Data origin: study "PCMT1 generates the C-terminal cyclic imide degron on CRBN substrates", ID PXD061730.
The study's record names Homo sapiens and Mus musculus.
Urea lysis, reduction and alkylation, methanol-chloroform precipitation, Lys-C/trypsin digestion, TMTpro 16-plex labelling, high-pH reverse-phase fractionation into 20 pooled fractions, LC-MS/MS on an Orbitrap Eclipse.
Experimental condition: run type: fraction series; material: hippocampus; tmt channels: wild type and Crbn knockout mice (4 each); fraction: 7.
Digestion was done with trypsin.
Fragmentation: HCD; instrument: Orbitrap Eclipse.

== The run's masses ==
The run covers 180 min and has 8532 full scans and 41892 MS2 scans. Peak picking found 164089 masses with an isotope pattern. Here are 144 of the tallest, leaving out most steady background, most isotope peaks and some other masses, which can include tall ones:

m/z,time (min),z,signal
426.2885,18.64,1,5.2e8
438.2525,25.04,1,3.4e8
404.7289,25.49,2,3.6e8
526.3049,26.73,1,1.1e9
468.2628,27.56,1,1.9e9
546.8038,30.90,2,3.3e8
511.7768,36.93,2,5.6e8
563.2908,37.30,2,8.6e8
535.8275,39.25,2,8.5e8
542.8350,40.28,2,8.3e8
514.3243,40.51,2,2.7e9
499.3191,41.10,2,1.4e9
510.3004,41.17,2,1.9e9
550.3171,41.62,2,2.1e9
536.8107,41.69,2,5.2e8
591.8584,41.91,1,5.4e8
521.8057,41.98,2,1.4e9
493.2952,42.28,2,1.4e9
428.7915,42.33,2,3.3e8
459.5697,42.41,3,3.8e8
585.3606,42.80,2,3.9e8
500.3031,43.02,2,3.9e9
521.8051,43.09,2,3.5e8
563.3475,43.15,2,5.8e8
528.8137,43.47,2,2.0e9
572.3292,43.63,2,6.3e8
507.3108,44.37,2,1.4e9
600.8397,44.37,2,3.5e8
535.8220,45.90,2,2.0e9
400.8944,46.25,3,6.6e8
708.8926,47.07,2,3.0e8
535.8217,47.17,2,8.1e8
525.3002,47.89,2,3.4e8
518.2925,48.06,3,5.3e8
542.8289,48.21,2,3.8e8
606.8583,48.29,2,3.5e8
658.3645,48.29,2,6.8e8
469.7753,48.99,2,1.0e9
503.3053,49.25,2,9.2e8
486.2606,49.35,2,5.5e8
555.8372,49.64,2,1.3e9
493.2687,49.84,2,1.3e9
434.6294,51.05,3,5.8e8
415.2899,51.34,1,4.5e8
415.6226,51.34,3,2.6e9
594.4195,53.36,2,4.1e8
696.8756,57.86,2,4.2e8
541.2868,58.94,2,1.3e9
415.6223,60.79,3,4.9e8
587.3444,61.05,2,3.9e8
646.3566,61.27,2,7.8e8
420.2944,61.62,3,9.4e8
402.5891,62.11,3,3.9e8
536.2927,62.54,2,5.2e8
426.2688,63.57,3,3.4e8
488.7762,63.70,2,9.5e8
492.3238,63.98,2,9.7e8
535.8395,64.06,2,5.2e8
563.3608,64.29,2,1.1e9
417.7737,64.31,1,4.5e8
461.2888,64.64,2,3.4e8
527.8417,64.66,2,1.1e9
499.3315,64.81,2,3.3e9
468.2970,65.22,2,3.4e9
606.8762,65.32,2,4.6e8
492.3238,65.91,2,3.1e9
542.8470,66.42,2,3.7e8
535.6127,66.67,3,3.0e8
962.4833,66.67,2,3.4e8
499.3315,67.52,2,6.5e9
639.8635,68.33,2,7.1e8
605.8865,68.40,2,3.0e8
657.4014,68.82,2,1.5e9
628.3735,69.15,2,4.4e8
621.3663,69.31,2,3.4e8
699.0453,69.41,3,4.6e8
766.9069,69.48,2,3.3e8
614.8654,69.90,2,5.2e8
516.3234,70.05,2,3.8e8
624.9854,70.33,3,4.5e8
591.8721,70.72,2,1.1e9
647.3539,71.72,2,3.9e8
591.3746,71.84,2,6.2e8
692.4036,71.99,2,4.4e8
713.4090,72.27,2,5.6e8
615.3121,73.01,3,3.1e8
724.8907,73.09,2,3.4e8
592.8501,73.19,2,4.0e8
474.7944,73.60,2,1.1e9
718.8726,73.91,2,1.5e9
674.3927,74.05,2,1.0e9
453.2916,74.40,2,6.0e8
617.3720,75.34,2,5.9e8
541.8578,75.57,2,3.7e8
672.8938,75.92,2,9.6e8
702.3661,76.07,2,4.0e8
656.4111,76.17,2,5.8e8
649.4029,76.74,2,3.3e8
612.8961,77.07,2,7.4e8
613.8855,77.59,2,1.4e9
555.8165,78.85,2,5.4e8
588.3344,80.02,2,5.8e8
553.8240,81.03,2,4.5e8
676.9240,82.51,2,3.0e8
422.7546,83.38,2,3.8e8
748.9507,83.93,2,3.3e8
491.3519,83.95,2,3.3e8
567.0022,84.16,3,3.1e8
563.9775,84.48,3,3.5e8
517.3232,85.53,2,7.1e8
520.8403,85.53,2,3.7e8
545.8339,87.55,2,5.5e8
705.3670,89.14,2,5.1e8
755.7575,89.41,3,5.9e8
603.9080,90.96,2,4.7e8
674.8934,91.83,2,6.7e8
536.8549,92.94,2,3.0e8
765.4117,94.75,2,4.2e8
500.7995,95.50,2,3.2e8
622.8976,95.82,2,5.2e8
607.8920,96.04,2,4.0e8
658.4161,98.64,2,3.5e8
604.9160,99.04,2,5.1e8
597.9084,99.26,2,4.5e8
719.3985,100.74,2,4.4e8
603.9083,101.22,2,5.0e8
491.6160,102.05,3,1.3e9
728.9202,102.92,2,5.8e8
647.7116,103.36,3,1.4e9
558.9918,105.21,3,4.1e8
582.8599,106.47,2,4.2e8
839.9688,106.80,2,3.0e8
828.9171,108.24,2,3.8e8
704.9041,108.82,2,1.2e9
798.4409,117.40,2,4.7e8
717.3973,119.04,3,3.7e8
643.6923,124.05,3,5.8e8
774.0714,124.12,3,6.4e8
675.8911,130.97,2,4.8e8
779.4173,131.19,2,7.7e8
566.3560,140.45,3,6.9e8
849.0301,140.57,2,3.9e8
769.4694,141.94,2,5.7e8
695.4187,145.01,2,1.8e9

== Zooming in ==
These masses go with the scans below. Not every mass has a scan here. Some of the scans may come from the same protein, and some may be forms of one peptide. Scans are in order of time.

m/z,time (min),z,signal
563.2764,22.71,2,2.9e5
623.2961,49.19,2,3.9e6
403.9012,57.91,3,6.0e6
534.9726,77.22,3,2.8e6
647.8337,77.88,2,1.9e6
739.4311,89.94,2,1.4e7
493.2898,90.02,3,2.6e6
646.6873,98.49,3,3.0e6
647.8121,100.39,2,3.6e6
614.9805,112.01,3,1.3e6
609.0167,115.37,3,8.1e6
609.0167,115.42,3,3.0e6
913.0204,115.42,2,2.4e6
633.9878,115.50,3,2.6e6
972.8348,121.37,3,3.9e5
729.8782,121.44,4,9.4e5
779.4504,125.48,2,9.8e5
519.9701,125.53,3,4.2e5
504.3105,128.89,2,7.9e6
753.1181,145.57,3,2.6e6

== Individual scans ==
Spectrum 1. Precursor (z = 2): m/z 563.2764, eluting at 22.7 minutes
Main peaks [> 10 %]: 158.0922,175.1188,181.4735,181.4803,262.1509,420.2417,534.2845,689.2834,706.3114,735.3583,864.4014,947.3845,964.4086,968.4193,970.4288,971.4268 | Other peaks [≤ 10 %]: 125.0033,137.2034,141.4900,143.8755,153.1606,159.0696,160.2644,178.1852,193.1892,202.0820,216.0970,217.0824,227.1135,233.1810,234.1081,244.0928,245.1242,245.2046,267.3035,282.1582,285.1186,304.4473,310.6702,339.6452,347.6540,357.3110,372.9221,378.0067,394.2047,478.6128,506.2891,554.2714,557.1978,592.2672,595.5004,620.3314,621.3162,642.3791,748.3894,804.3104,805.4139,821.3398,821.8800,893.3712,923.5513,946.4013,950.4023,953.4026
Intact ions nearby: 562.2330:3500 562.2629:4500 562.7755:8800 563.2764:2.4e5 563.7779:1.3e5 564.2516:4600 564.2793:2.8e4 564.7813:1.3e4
Annotation:
ion	m/z
y1 +R	175.12
y2 +S	262.15
y5 +SNE	592.27
y6 +N	706.31
b1 +(tmtpro)-D	420.24
b2 +N	534.28
b3 +S	621.32
b4 +N	735.36
b5 +E	864.40
y1-NH3	158.09
y2-NH3	245.12
y6-NH3	689.28
a2	506.29
parent-H2O++	554.27
int(NS)	202.08
int(NE-CO)	216.10
int(ES)	217.08
int(NE)	244.09
Possible peptides:
* (tmtpro)-DNSNESR (0.98)
Protein: Polycomb protein Suz12 (Suz12, Q80U70)

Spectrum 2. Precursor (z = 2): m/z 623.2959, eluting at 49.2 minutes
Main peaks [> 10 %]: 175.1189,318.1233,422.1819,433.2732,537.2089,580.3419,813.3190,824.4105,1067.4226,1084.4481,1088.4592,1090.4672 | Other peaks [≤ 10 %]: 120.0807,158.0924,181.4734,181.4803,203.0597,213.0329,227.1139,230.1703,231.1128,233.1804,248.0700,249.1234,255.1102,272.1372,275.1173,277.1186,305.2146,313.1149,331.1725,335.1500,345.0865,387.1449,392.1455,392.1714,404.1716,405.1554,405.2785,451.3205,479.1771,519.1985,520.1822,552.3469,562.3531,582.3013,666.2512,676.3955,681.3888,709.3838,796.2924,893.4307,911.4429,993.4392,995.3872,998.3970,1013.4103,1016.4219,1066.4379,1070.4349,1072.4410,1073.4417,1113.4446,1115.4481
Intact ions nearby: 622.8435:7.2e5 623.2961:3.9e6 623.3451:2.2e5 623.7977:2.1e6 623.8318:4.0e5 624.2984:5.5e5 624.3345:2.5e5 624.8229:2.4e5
Annotation:
ion	m/z
y1 +R	175.12
y2 +C(cam)	335.15
y3 +S	422.18
y4 +D	537.21
y5 +E	666.25
y6 +F	813.32
b1 +(tmtpro)-Q	433.27
b2 +F	580.34
b3 +E	709.38
b4 +D	824.41
b5 +S	911.44
y1-NH3	158.09
y2-NH3	318.12
y3-H2O	404.17
y3-NH3	405.16
y4-H2O	519.20
y4-NH3	520.18
y6-NH3	796.29
b5-H2O	893.43
a1	405.28
a2	552.35
a3	681.39
int(SC(cam))	248.07
int(FE-CO)	249.12
int(FE)	277.12
int(FED)	392.15
int(FEDS)	479.18
immonium F	120.08
whole tag	305.21
Possible peptides:
* (tmtpro)-QFEDSC(cam)R (0.99)
Protein: Probable phospholipid-transporting ATPase IIA (Atp9a, O70228)

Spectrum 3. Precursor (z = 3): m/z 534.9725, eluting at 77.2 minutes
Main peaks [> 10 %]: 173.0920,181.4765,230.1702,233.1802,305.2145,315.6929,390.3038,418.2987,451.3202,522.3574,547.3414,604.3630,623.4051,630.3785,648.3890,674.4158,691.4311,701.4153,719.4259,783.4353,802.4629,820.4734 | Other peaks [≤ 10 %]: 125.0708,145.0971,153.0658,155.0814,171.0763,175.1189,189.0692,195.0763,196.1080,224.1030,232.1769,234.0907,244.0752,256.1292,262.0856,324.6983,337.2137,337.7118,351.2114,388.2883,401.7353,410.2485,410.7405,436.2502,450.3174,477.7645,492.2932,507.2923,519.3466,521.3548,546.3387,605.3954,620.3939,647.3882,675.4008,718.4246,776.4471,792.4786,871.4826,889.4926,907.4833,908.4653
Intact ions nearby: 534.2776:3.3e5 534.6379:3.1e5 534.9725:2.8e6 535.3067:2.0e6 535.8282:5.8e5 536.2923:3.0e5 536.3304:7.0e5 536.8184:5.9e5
Annotation:
ion	m/z
y1 +K(tmtpro)	451.32
y2 +A	522.36
y3 +T	623.41
y4 +C(cam)	783.44
b1 +(tmtpro)-L	418.30
b2 +E	547.34
b3 +T	648.39
b4 +A	719.43
b5 +T	820.47
y3-H2O	605.40
b3-H2O	630.38
b4-H2O	701.42
b5-H2O	802.46
a1	390.30
a2	519.35
a3	620.39
a4	691.43
a5	792.48
int(TA-CO)	145.10
int(TA-H2O)	155.08
int(TA)	173.09
int(TC(cam)-CO)	234.09
int(TC(cam)-H2O)	244.08
int(TC(cam))	262.09
whole tag	305.21
Possible peptides:
* (tmtpro)-LETATC(cam)TAK(tmtpro) (0.99)
Protein: Probable phospholipid-transporting ATPase IIA (Atp9a, O70228)

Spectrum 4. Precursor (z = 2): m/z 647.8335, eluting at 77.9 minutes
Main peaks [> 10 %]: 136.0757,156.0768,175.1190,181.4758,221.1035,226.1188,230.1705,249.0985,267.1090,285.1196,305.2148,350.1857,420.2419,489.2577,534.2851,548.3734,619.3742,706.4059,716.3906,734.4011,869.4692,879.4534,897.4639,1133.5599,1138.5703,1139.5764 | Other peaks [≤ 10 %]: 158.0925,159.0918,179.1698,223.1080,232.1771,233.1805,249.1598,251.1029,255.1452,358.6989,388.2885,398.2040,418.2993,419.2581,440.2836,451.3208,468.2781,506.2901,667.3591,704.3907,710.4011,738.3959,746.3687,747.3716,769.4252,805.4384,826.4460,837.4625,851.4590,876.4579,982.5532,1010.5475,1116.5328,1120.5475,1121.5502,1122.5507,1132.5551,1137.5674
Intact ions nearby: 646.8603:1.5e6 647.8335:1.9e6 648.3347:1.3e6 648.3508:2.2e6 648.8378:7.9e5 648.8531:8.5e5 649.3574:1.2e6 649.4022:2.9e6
Annotation:
ion	m/z
y1 +H	156.08
y2 +E	285.12
y3 +I	398.20
b1 +(tmtpro)-D	420.24
b2 +N	534.29
b4 +LS	734.40
b5 +Y	897.46
b6 +I	1010.55
y2-H2O	267.11
b4-H2O	716.39
b5-H2O	879.45
a2	506.29
a3	619.37
a4	706.41
a5	869.47
a6	982.55
int(SY-CO)	223.11
int(SY)	251.10
immonium Y	136.08
whole tag	305.21
Possible peptides:
* (tmtpro)-DNLSYIEH (0.99)
Protein: Astrocytic phosphoprotein PEA-15 (Pea15, Q62048)

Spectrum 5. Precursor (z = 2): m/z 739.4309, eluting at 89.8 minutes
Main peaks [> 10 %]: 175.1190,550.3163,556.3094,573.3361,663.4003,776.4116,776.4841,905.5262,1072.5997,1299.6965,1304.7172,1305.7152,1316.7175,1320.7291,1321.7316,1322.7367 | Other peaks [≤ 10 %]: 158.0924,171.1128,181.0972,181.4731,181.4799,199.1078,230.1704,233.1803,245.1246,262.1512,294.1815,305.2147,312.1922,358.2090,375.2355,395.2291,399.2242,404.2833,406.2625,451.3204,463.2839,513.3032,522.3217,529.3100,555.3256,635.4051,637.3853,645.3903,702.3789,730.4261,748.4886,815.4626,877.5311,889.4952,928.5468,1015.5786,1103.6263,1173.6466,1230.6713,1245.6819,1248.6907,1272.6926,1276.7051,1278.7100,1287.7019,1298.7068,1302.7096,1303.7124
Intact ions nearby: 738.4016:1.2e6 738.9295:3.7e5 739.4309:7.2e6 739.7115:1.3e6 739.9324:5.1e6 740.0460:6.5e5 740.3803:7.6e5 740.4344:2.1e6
Annotation:
ion	m/z
y1 +R	175.12
y2 +S	262.15
y3 +I	375.24
y5 +PT	573.34
y6 +E	702.38
y7 +I	815.46
y8 +L	928.55
y9 +S	1015.58
y10 +G	1072.60
b1 +(tmtpro)-T	406.26
b2 +G	463.28
b3 +S	550.32
b4 +L	663.40
b5 +I	776.48
b6 +E	905.53
b8 +PT	1103.63
y1-NH3	158.09
y2-NH3	245.12
y3-NH3	358.21
y5-H2O	555.33
y5-NH3	556.31
b4-H2O	645.39
a3	522.32
a4	635.41
a5	748.49
a6	877.53
parent-H2O++	730.43
int(PT-CO)	171.11
int(PT-H2O)	181.10
int(PT)	199.11
int(PTI-H2O)	294.18
int(PTI)	312.19
int(PTIS)	399.22
whole tag	305.21
Possible peptides:
* (tmtpro)-TGSLIEPTISR (0.99)
Protein: Liprin-alpha-2 (Ppfia2, Q8BSS9)

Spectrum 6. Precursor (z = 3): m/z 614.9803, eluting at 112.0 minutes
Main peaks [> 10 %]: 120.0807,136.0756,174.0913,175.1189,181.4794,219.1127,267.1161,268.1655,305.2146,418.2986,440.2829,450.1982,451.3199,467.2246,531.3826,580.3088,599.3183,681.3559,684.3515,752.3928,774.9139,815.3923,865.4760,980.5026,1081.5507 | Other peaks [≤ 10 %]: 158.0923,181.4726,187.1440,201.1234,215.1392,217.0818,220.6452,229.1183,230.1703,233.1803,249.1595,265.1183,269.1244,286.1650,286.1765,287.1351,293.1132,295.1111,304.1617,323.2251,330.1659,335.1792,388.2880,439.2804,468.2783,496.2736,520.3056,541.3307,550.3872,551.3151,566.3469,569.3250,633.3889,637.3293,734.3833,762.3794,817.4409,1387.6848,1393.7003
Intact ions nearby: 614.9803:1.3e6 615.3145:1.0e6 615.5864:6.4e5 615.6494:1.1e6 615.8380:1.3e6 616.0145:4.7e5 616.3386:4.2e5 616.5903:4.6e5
Annotation:
ion	m/z
y1 +R	175.12
y2 +E	304.16
y3 +Y	467.22
y4 +I	580.31
y5 +T	681.36
y6 +A	752.39
y7 +L	865.48
y8 +D	980.50
y9 +T	1081.55
b1 +(tmtpro)-Y	468.28
b2 +M	599.32
b3 +Y	762.38
y1-NH3	158.09
y2-NH3	287.14
y3-NH3	450.20
a1	440.28
a3	734.38
int(TI-CO)	187.14
int(DL-CO)	201.12
int(TI)	215.14
int(TD)	217.08
int(DL)	229.12
int(YT)	265.12
int(MY-CO)	267.12
int(LAT-H2O)	268.17
int(LAT)	286.18
int(YE)	293.11
int(MY)	295.11
int(TDL)	330.17
immonium Y	136.08
whole tag	305.21
Possible peptides:
* (tmtpro)-YMYTDLATIYER (0.99)
Protein: V-type proton ATPase subunit B, brain isoform (Atp6v1b2, P62814) (or a close relative)

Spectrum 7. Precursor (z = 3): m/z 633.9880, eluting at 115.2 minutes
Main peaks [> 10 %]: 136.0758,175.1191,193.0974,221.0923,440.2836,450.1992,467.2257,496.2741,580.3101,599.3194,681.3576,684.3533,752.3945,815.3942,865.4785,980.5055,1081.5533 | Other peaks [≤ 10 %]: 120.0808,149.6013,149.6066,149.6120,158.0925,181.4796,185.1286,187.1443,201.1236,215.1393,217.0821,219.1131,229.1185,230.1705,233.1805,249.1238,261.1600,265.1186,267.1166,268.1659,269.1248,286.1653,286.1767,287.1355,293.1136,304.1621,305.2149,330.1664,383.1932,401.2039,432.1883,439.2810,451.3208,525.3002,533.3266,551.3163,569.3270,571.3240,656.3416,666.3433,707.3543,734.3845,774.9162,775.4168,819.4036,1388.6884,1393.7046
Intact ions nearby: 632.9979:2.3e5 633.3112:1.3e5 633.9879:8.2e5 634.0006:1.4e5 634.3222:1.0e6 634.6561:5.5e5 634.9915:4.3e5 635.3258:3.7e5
Against scan 6, the neutral mass is about 57.02 Da heavier. Recurring here: scan 6's y2, y3, y4, y5, y6, y7, y8 and y9. Shifted by that mass: scan 6's b1 to 525.30 (b2 here), b2 to 656.34 (b3 here), b3 to 819.40 (b4 here).
Annotation:
ion	m/z
y1 +R	175.12
y2 +E	304.16
y3 +Y	467.23
y4 +I	580.31
y5 +T	681.36
y6 +A	752.39
y7 +L	865.48
y8 +D	980.51
y9 +T	1081.55
b2 +(tmtpro)-GY	525.30
b3 +M	656.34
b4 +Y	819.40
y1-NH3	158.09
y2-NH3	287.14
y3-NH3	450.20
y6-H2O	734.38
int(LA)	185.13
int(TI-CO)	187.14
int(DL-CO)	201.12
int(TI)	215.14
int(TD)	217.08
int(DL)	229.12
int(YT)	265.12
int(LAT-H2O)	268.17
int(LAT)	286.18
int(YE)	293.11
int(TDL)	330.17
int(TDLA)	401.20
immonium Y	136.08
whole tag	305.21
Possible peptides:
* (tmtpro)-GYMYTDLATIYER (0.99)
Protein: V-type proton ATPase subunit B, brain isoform (Atp6v1b2, P62814) (or a close relative)

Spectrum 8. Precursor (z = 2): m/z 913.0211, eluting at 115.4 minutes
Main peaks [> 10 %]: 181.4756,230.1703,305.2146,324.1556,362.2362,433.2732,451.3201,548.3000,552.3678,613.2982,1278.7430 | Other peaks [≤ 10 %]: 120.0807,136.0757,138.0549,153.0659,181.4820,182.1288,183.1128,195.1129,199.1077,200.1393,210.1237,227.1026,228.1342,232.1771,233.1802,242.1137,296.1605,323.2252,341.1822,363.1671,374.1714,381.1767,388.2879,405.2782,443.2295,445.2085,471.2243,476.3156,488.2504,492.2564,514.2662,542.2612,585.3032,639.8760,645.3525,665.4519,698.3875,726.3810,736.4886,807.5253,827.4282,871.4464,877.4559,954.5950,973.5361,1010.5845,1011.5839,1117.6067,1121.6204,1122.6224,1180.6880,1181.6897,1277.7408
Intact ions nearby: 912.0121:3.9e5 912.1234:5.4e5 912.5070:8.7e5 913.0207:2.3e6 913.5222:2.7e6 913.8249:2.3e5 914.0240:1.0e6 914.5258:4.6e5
Annotation:
ion	m/z
y1 +K(tmtpro)	451.32
y2 +T	552.37
y3 +L	665.45
y4 +A	736.49
y5 +A	807.53
y6 +F	954.60
y8 +PE	1180.69
y9 +P	1277.74
b1 +(tmtpro)-G	362.24
b2 +A	433.27
b3 +D	548.30
b4 +P	645.35
b6 +PE	871.45
a2	405.28
int(PP)	195.11
int(PE-CO)	199.11
int(PE)	227.10
int(PPE)	324.16
int(PEF)	374.17
int(ADPP)	381.18
int(PEFA)	445.21
int(PPEF)	471.22
int(PPEFA)	542.26
int(PPEFAA)	613.30
immonium F	120.08
whole tag	305.21
Possible peptides:
* (tmtpro)-GADPPEFAALTK(tmtpro) (0.99)
Protein: Liprin-alpha-2 (Ppfia2, Q8BSS9)

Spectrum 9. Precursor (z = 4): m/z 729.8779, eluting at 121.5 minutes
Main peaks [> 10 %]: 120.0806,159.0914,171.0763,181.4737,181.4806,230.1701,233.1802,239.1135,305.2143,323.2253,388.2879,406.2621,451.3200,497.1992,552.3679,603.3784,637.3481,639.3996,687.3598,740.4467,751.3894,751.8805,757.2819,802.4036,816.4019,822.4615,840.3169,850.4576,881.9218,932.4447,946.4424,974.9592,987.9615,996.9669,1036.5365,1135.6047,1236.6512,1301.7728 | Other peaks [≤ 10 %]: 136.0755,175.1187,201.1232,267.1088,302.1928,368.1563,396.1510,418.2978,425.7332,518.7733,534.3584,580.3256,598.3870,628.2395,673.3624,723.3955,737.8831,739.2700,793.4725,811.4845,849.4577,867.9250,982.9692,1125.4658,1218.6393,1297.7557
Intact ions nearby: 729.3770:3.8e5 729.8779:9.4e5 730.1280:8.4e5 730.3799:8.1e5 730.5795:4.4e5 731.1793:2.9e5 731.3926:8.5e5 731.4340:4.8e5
Annotation:
ion	m/z
y1 +K(tmtpro)	451.32
y2 +T	552.37
y3 +S	639.40
y4 +T	740.45
y5 +A	811.48
b1 +(tmtpro)-T	406.26
b3 +SS	580.33
b4 +G	637.35
b5 +N	751.39
b6 +V	850.46
b7 +W	1036.54
b8 +V	1135.60
b9 +T	1236.65
b10++ +H	687.36
b11++ +E	751.88
b12++ +E	816.40
b13++ +M	881.92
b14++ +E	946.44
b15++ +T	996.97
y2-H2O	534.36
y5-H2O	793.47
b9-H2O	1218.64
b15-H2O++	987.96
a5	723.40
a6	822.46
int(VT)	201.12
int(TH)	239.11
int(HE)	267.11
int(THE)	368.16
int(HEE)	396.15
int(THEE)	497.20
immonium W	159.09
whole tag	305.21
Possible peptides:
* (tmtpro)-TSSGNVWVTHEEMETLATSTK(tmtpro) (0.99)
Protein: a variant or close relative of Liprin-alpha-2 (Ppfia2, Q8BSS9)

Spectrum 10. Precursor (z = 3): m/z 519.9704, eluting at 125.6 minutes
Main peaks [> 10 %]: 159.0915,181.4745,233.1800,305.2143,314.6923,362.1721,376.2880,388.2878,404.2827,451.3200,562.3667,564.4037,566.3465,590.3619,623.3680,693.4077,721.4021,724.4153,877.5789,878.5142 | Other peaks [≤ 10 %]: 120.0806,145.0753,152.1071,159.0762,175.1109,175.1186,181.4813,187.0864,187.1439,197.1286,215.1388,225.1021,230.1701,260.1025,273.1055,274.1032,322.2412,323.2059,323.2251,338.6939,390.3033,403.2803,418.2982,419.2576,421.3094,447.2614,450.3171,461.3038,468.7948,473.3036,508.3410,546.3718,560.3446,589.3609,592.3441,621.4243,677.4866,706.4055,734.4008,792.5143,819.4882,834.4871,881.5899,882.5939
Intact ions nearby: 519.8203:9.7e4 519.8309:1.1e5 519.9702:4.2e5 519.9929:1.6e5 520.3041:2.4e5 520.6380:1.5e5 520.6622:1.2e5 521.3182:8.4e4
Annotation:
ion	m/z
y1 +K(tmtpro)	451.32
y2 +D	566.35
y3 +G	623.37
y4 +T	724.42
y5++ +L	419.26
b1 +(tmtpro)-V	404.28
b2 +W	590.36
b3 +M	721.40
b4 +L	834.49
y4-H2O	706.41
y5-H2O	819.49
a1	376.29
a2	562.37
a3	693.41
int(TG)	159.08
int(LT-CO)	187.14
int(LT-H2O)	197.13
int(LT)	215.14
int(TGD)	274.10
immonium W	159.09
whole tag	305.21
Possible peptides:
* (tmtpro)-VWMLTGDK(tmtpro) (0.99)
Protein: Probable phospholipid-transporting ATPase IIA (Atp9a, O70228)

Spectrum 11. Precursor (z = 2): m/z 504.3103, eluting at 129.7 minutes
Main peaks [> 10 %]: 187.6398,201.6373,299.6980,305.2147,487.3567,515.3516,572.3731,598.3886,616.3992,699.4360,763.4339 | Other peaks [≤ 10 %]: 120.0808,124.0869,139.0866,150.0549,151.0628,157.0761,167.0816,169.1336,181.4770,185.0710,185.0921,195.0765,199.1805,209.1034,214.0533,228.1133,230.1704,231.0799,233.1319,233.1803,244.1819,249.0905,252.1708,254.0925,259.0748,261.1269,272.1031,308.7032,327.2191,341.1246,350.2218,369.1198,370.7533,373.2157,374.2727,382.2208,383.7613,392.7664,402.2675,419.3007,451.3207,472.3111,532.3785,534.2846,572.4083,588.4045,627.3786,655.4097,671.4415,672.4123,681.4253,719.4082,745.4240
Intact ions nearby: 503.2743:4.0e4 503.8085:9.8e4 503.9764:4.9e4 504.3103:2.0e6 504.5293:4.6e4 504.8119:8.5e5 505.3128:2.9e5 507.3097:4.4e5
Annotation: none made
Possible peptides: not identified

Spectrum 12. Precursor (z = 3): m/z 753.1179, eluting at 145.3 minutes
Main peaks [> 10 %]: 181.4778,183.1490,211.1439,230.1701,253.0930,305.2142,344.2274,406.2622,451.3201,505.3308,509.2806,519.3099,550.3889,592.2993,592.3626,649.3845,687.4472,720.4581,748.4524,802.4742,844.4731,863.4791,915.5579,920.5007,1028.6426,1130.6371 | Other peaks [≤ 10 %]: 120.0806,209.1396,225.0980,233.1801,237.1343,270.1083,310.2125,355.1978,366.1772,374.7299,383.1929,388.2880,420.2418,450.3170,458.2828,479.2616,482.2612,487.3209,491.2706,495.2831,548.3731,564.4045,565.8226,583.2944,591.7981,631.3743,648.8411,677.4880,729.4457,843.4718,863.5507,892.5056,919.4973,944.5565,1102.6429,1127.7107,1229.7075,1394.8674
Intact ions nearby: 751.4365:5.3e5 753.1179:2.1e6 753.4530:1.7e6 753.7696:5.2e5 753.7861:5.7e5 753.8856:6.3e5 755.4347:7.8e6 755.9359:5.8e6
Annotation:
ion	m/z
y1 +K(tmtpro)	451.32
y2 +V	550.39
y3 +H	687.45
y3++	344.23
y4 +D	802.47
y5 +L	915.56
y5++	458.28
y6 +I	1028.64
y7 +V	1127.71
y10 +GPL	1394.87
b1 +(tmtpro)-T	406.26
b2 +V	505.33
b3 +S	592.36
b4 +G	649.38
b5 +V	748.45
b6 +N(deam)	863.48
b7 +G	920.50
b9 +PL	1130.64
b10 +V	1229.71
b2-H2O	487.32
b4-H2O	631.37
a5	720.46
a7	892.51
a9	1102.64
int(PL-CO)	183.15
int(HV-CO)	209.14
int(PL)	211.14
int(DH-CO)	225.10
int(HV)	237.13
int(DH)	253.09
int(N(deam)GP)	270.11
int(PLV)	310.21
int(LDH)	366.18
int(N(deam)GPL)	383.19
int(ILDH)	479.26
whole tag	305.21
Possible peptides:
* (tmtpro)-TVSGVN(deam)GPLVILDHVK(tmtpro) (0.99)
Protein: V-type proton ATPase subunit B, brain isoform (Atp6v1b2, P62814)

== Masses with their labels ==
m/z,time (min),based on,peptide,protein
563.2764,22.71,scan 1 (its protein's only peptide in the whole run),(tmtpro)-DNSNESR,Suz12 (rests on one peptide)
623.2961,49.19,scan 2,(tmtpro)-QFEDSC(cam)R,Atp9a
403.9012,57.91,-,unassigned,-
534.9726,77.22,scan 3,(tmtpro)-LETATC(cam)TAK(tmtpro),Atp9a
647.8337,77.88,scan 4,(tmtpro)-DNLSYIEH,Pea15
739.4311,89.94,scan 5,(tmtpro)-TGSLIEPTISR,Ppfia2
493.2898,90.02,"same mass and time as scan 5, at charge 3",(tmtpro)-TGSLIEPTISR,Ppfia2
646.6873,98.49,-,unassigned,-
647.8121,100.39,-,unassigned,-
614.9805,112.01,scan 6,(tmtpro)-YMYTDLATIYER,Atp6v1b2 (or a close relative)
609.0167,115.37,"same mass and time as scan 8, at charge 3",(tmtpro)-GADPPEFAALTK(tmtpro),Ppfia2
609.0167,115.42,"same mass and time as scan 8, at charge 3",(tmtpro)-GADPPEFAALTK(tmtpro),Ppfia2
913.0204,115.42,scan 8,(tmtpro)-GADPPEFAALTK(tmtpro),Ppfia2
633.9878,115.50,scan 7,(tmtpro)-GYMYTDLATIYER,Atp6v1b2 (or a close relative)
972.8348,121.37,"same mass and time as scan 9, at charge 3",(tmtpro)-TSSGNVWVTHEEMETLATSTK(tmtpro),a variant or close relative of Ppfia2
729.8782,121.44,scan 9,(tmtpro)-TSSGNVWVTHEEMETLATSTK(tmtpro),a variant or close relative of Ppfia2
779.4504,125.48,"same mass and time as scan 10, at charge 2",(tmtpro)-VWMLTGDK(tmtpro),Atp9a
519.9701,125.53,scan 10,(tmtpro)-VWMLTGDK(tmtpro),Atp9a
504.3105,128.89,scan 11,unassigned,-
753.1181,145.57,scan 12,(tmtpro)-TVSGVN(deam)GPLVILDHVK(tmtpro),Atp6v1b2

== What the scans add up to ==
- Scans 2, 3 and 10: 3 peptides of Probable phospholipid-transporting ATPase IIA (Atp9a, O70228). These scans cover residues 487-493 and 673-689 of its 1047 residues.
- Scans 5, 8 and 9: 3 peptides of Liprin-alpha-2 (Ppfia2, Q8BSS9) or of its close relatives.
- Scans 6, 7 and 12: 3 peptides of V-type proton ATPase subunit B, brain isoform (Atp6v1b2, P62814). These scans cover residues 49-64 and 325-337 of its 511 residues. 2 of the peptides could also come from a close relative.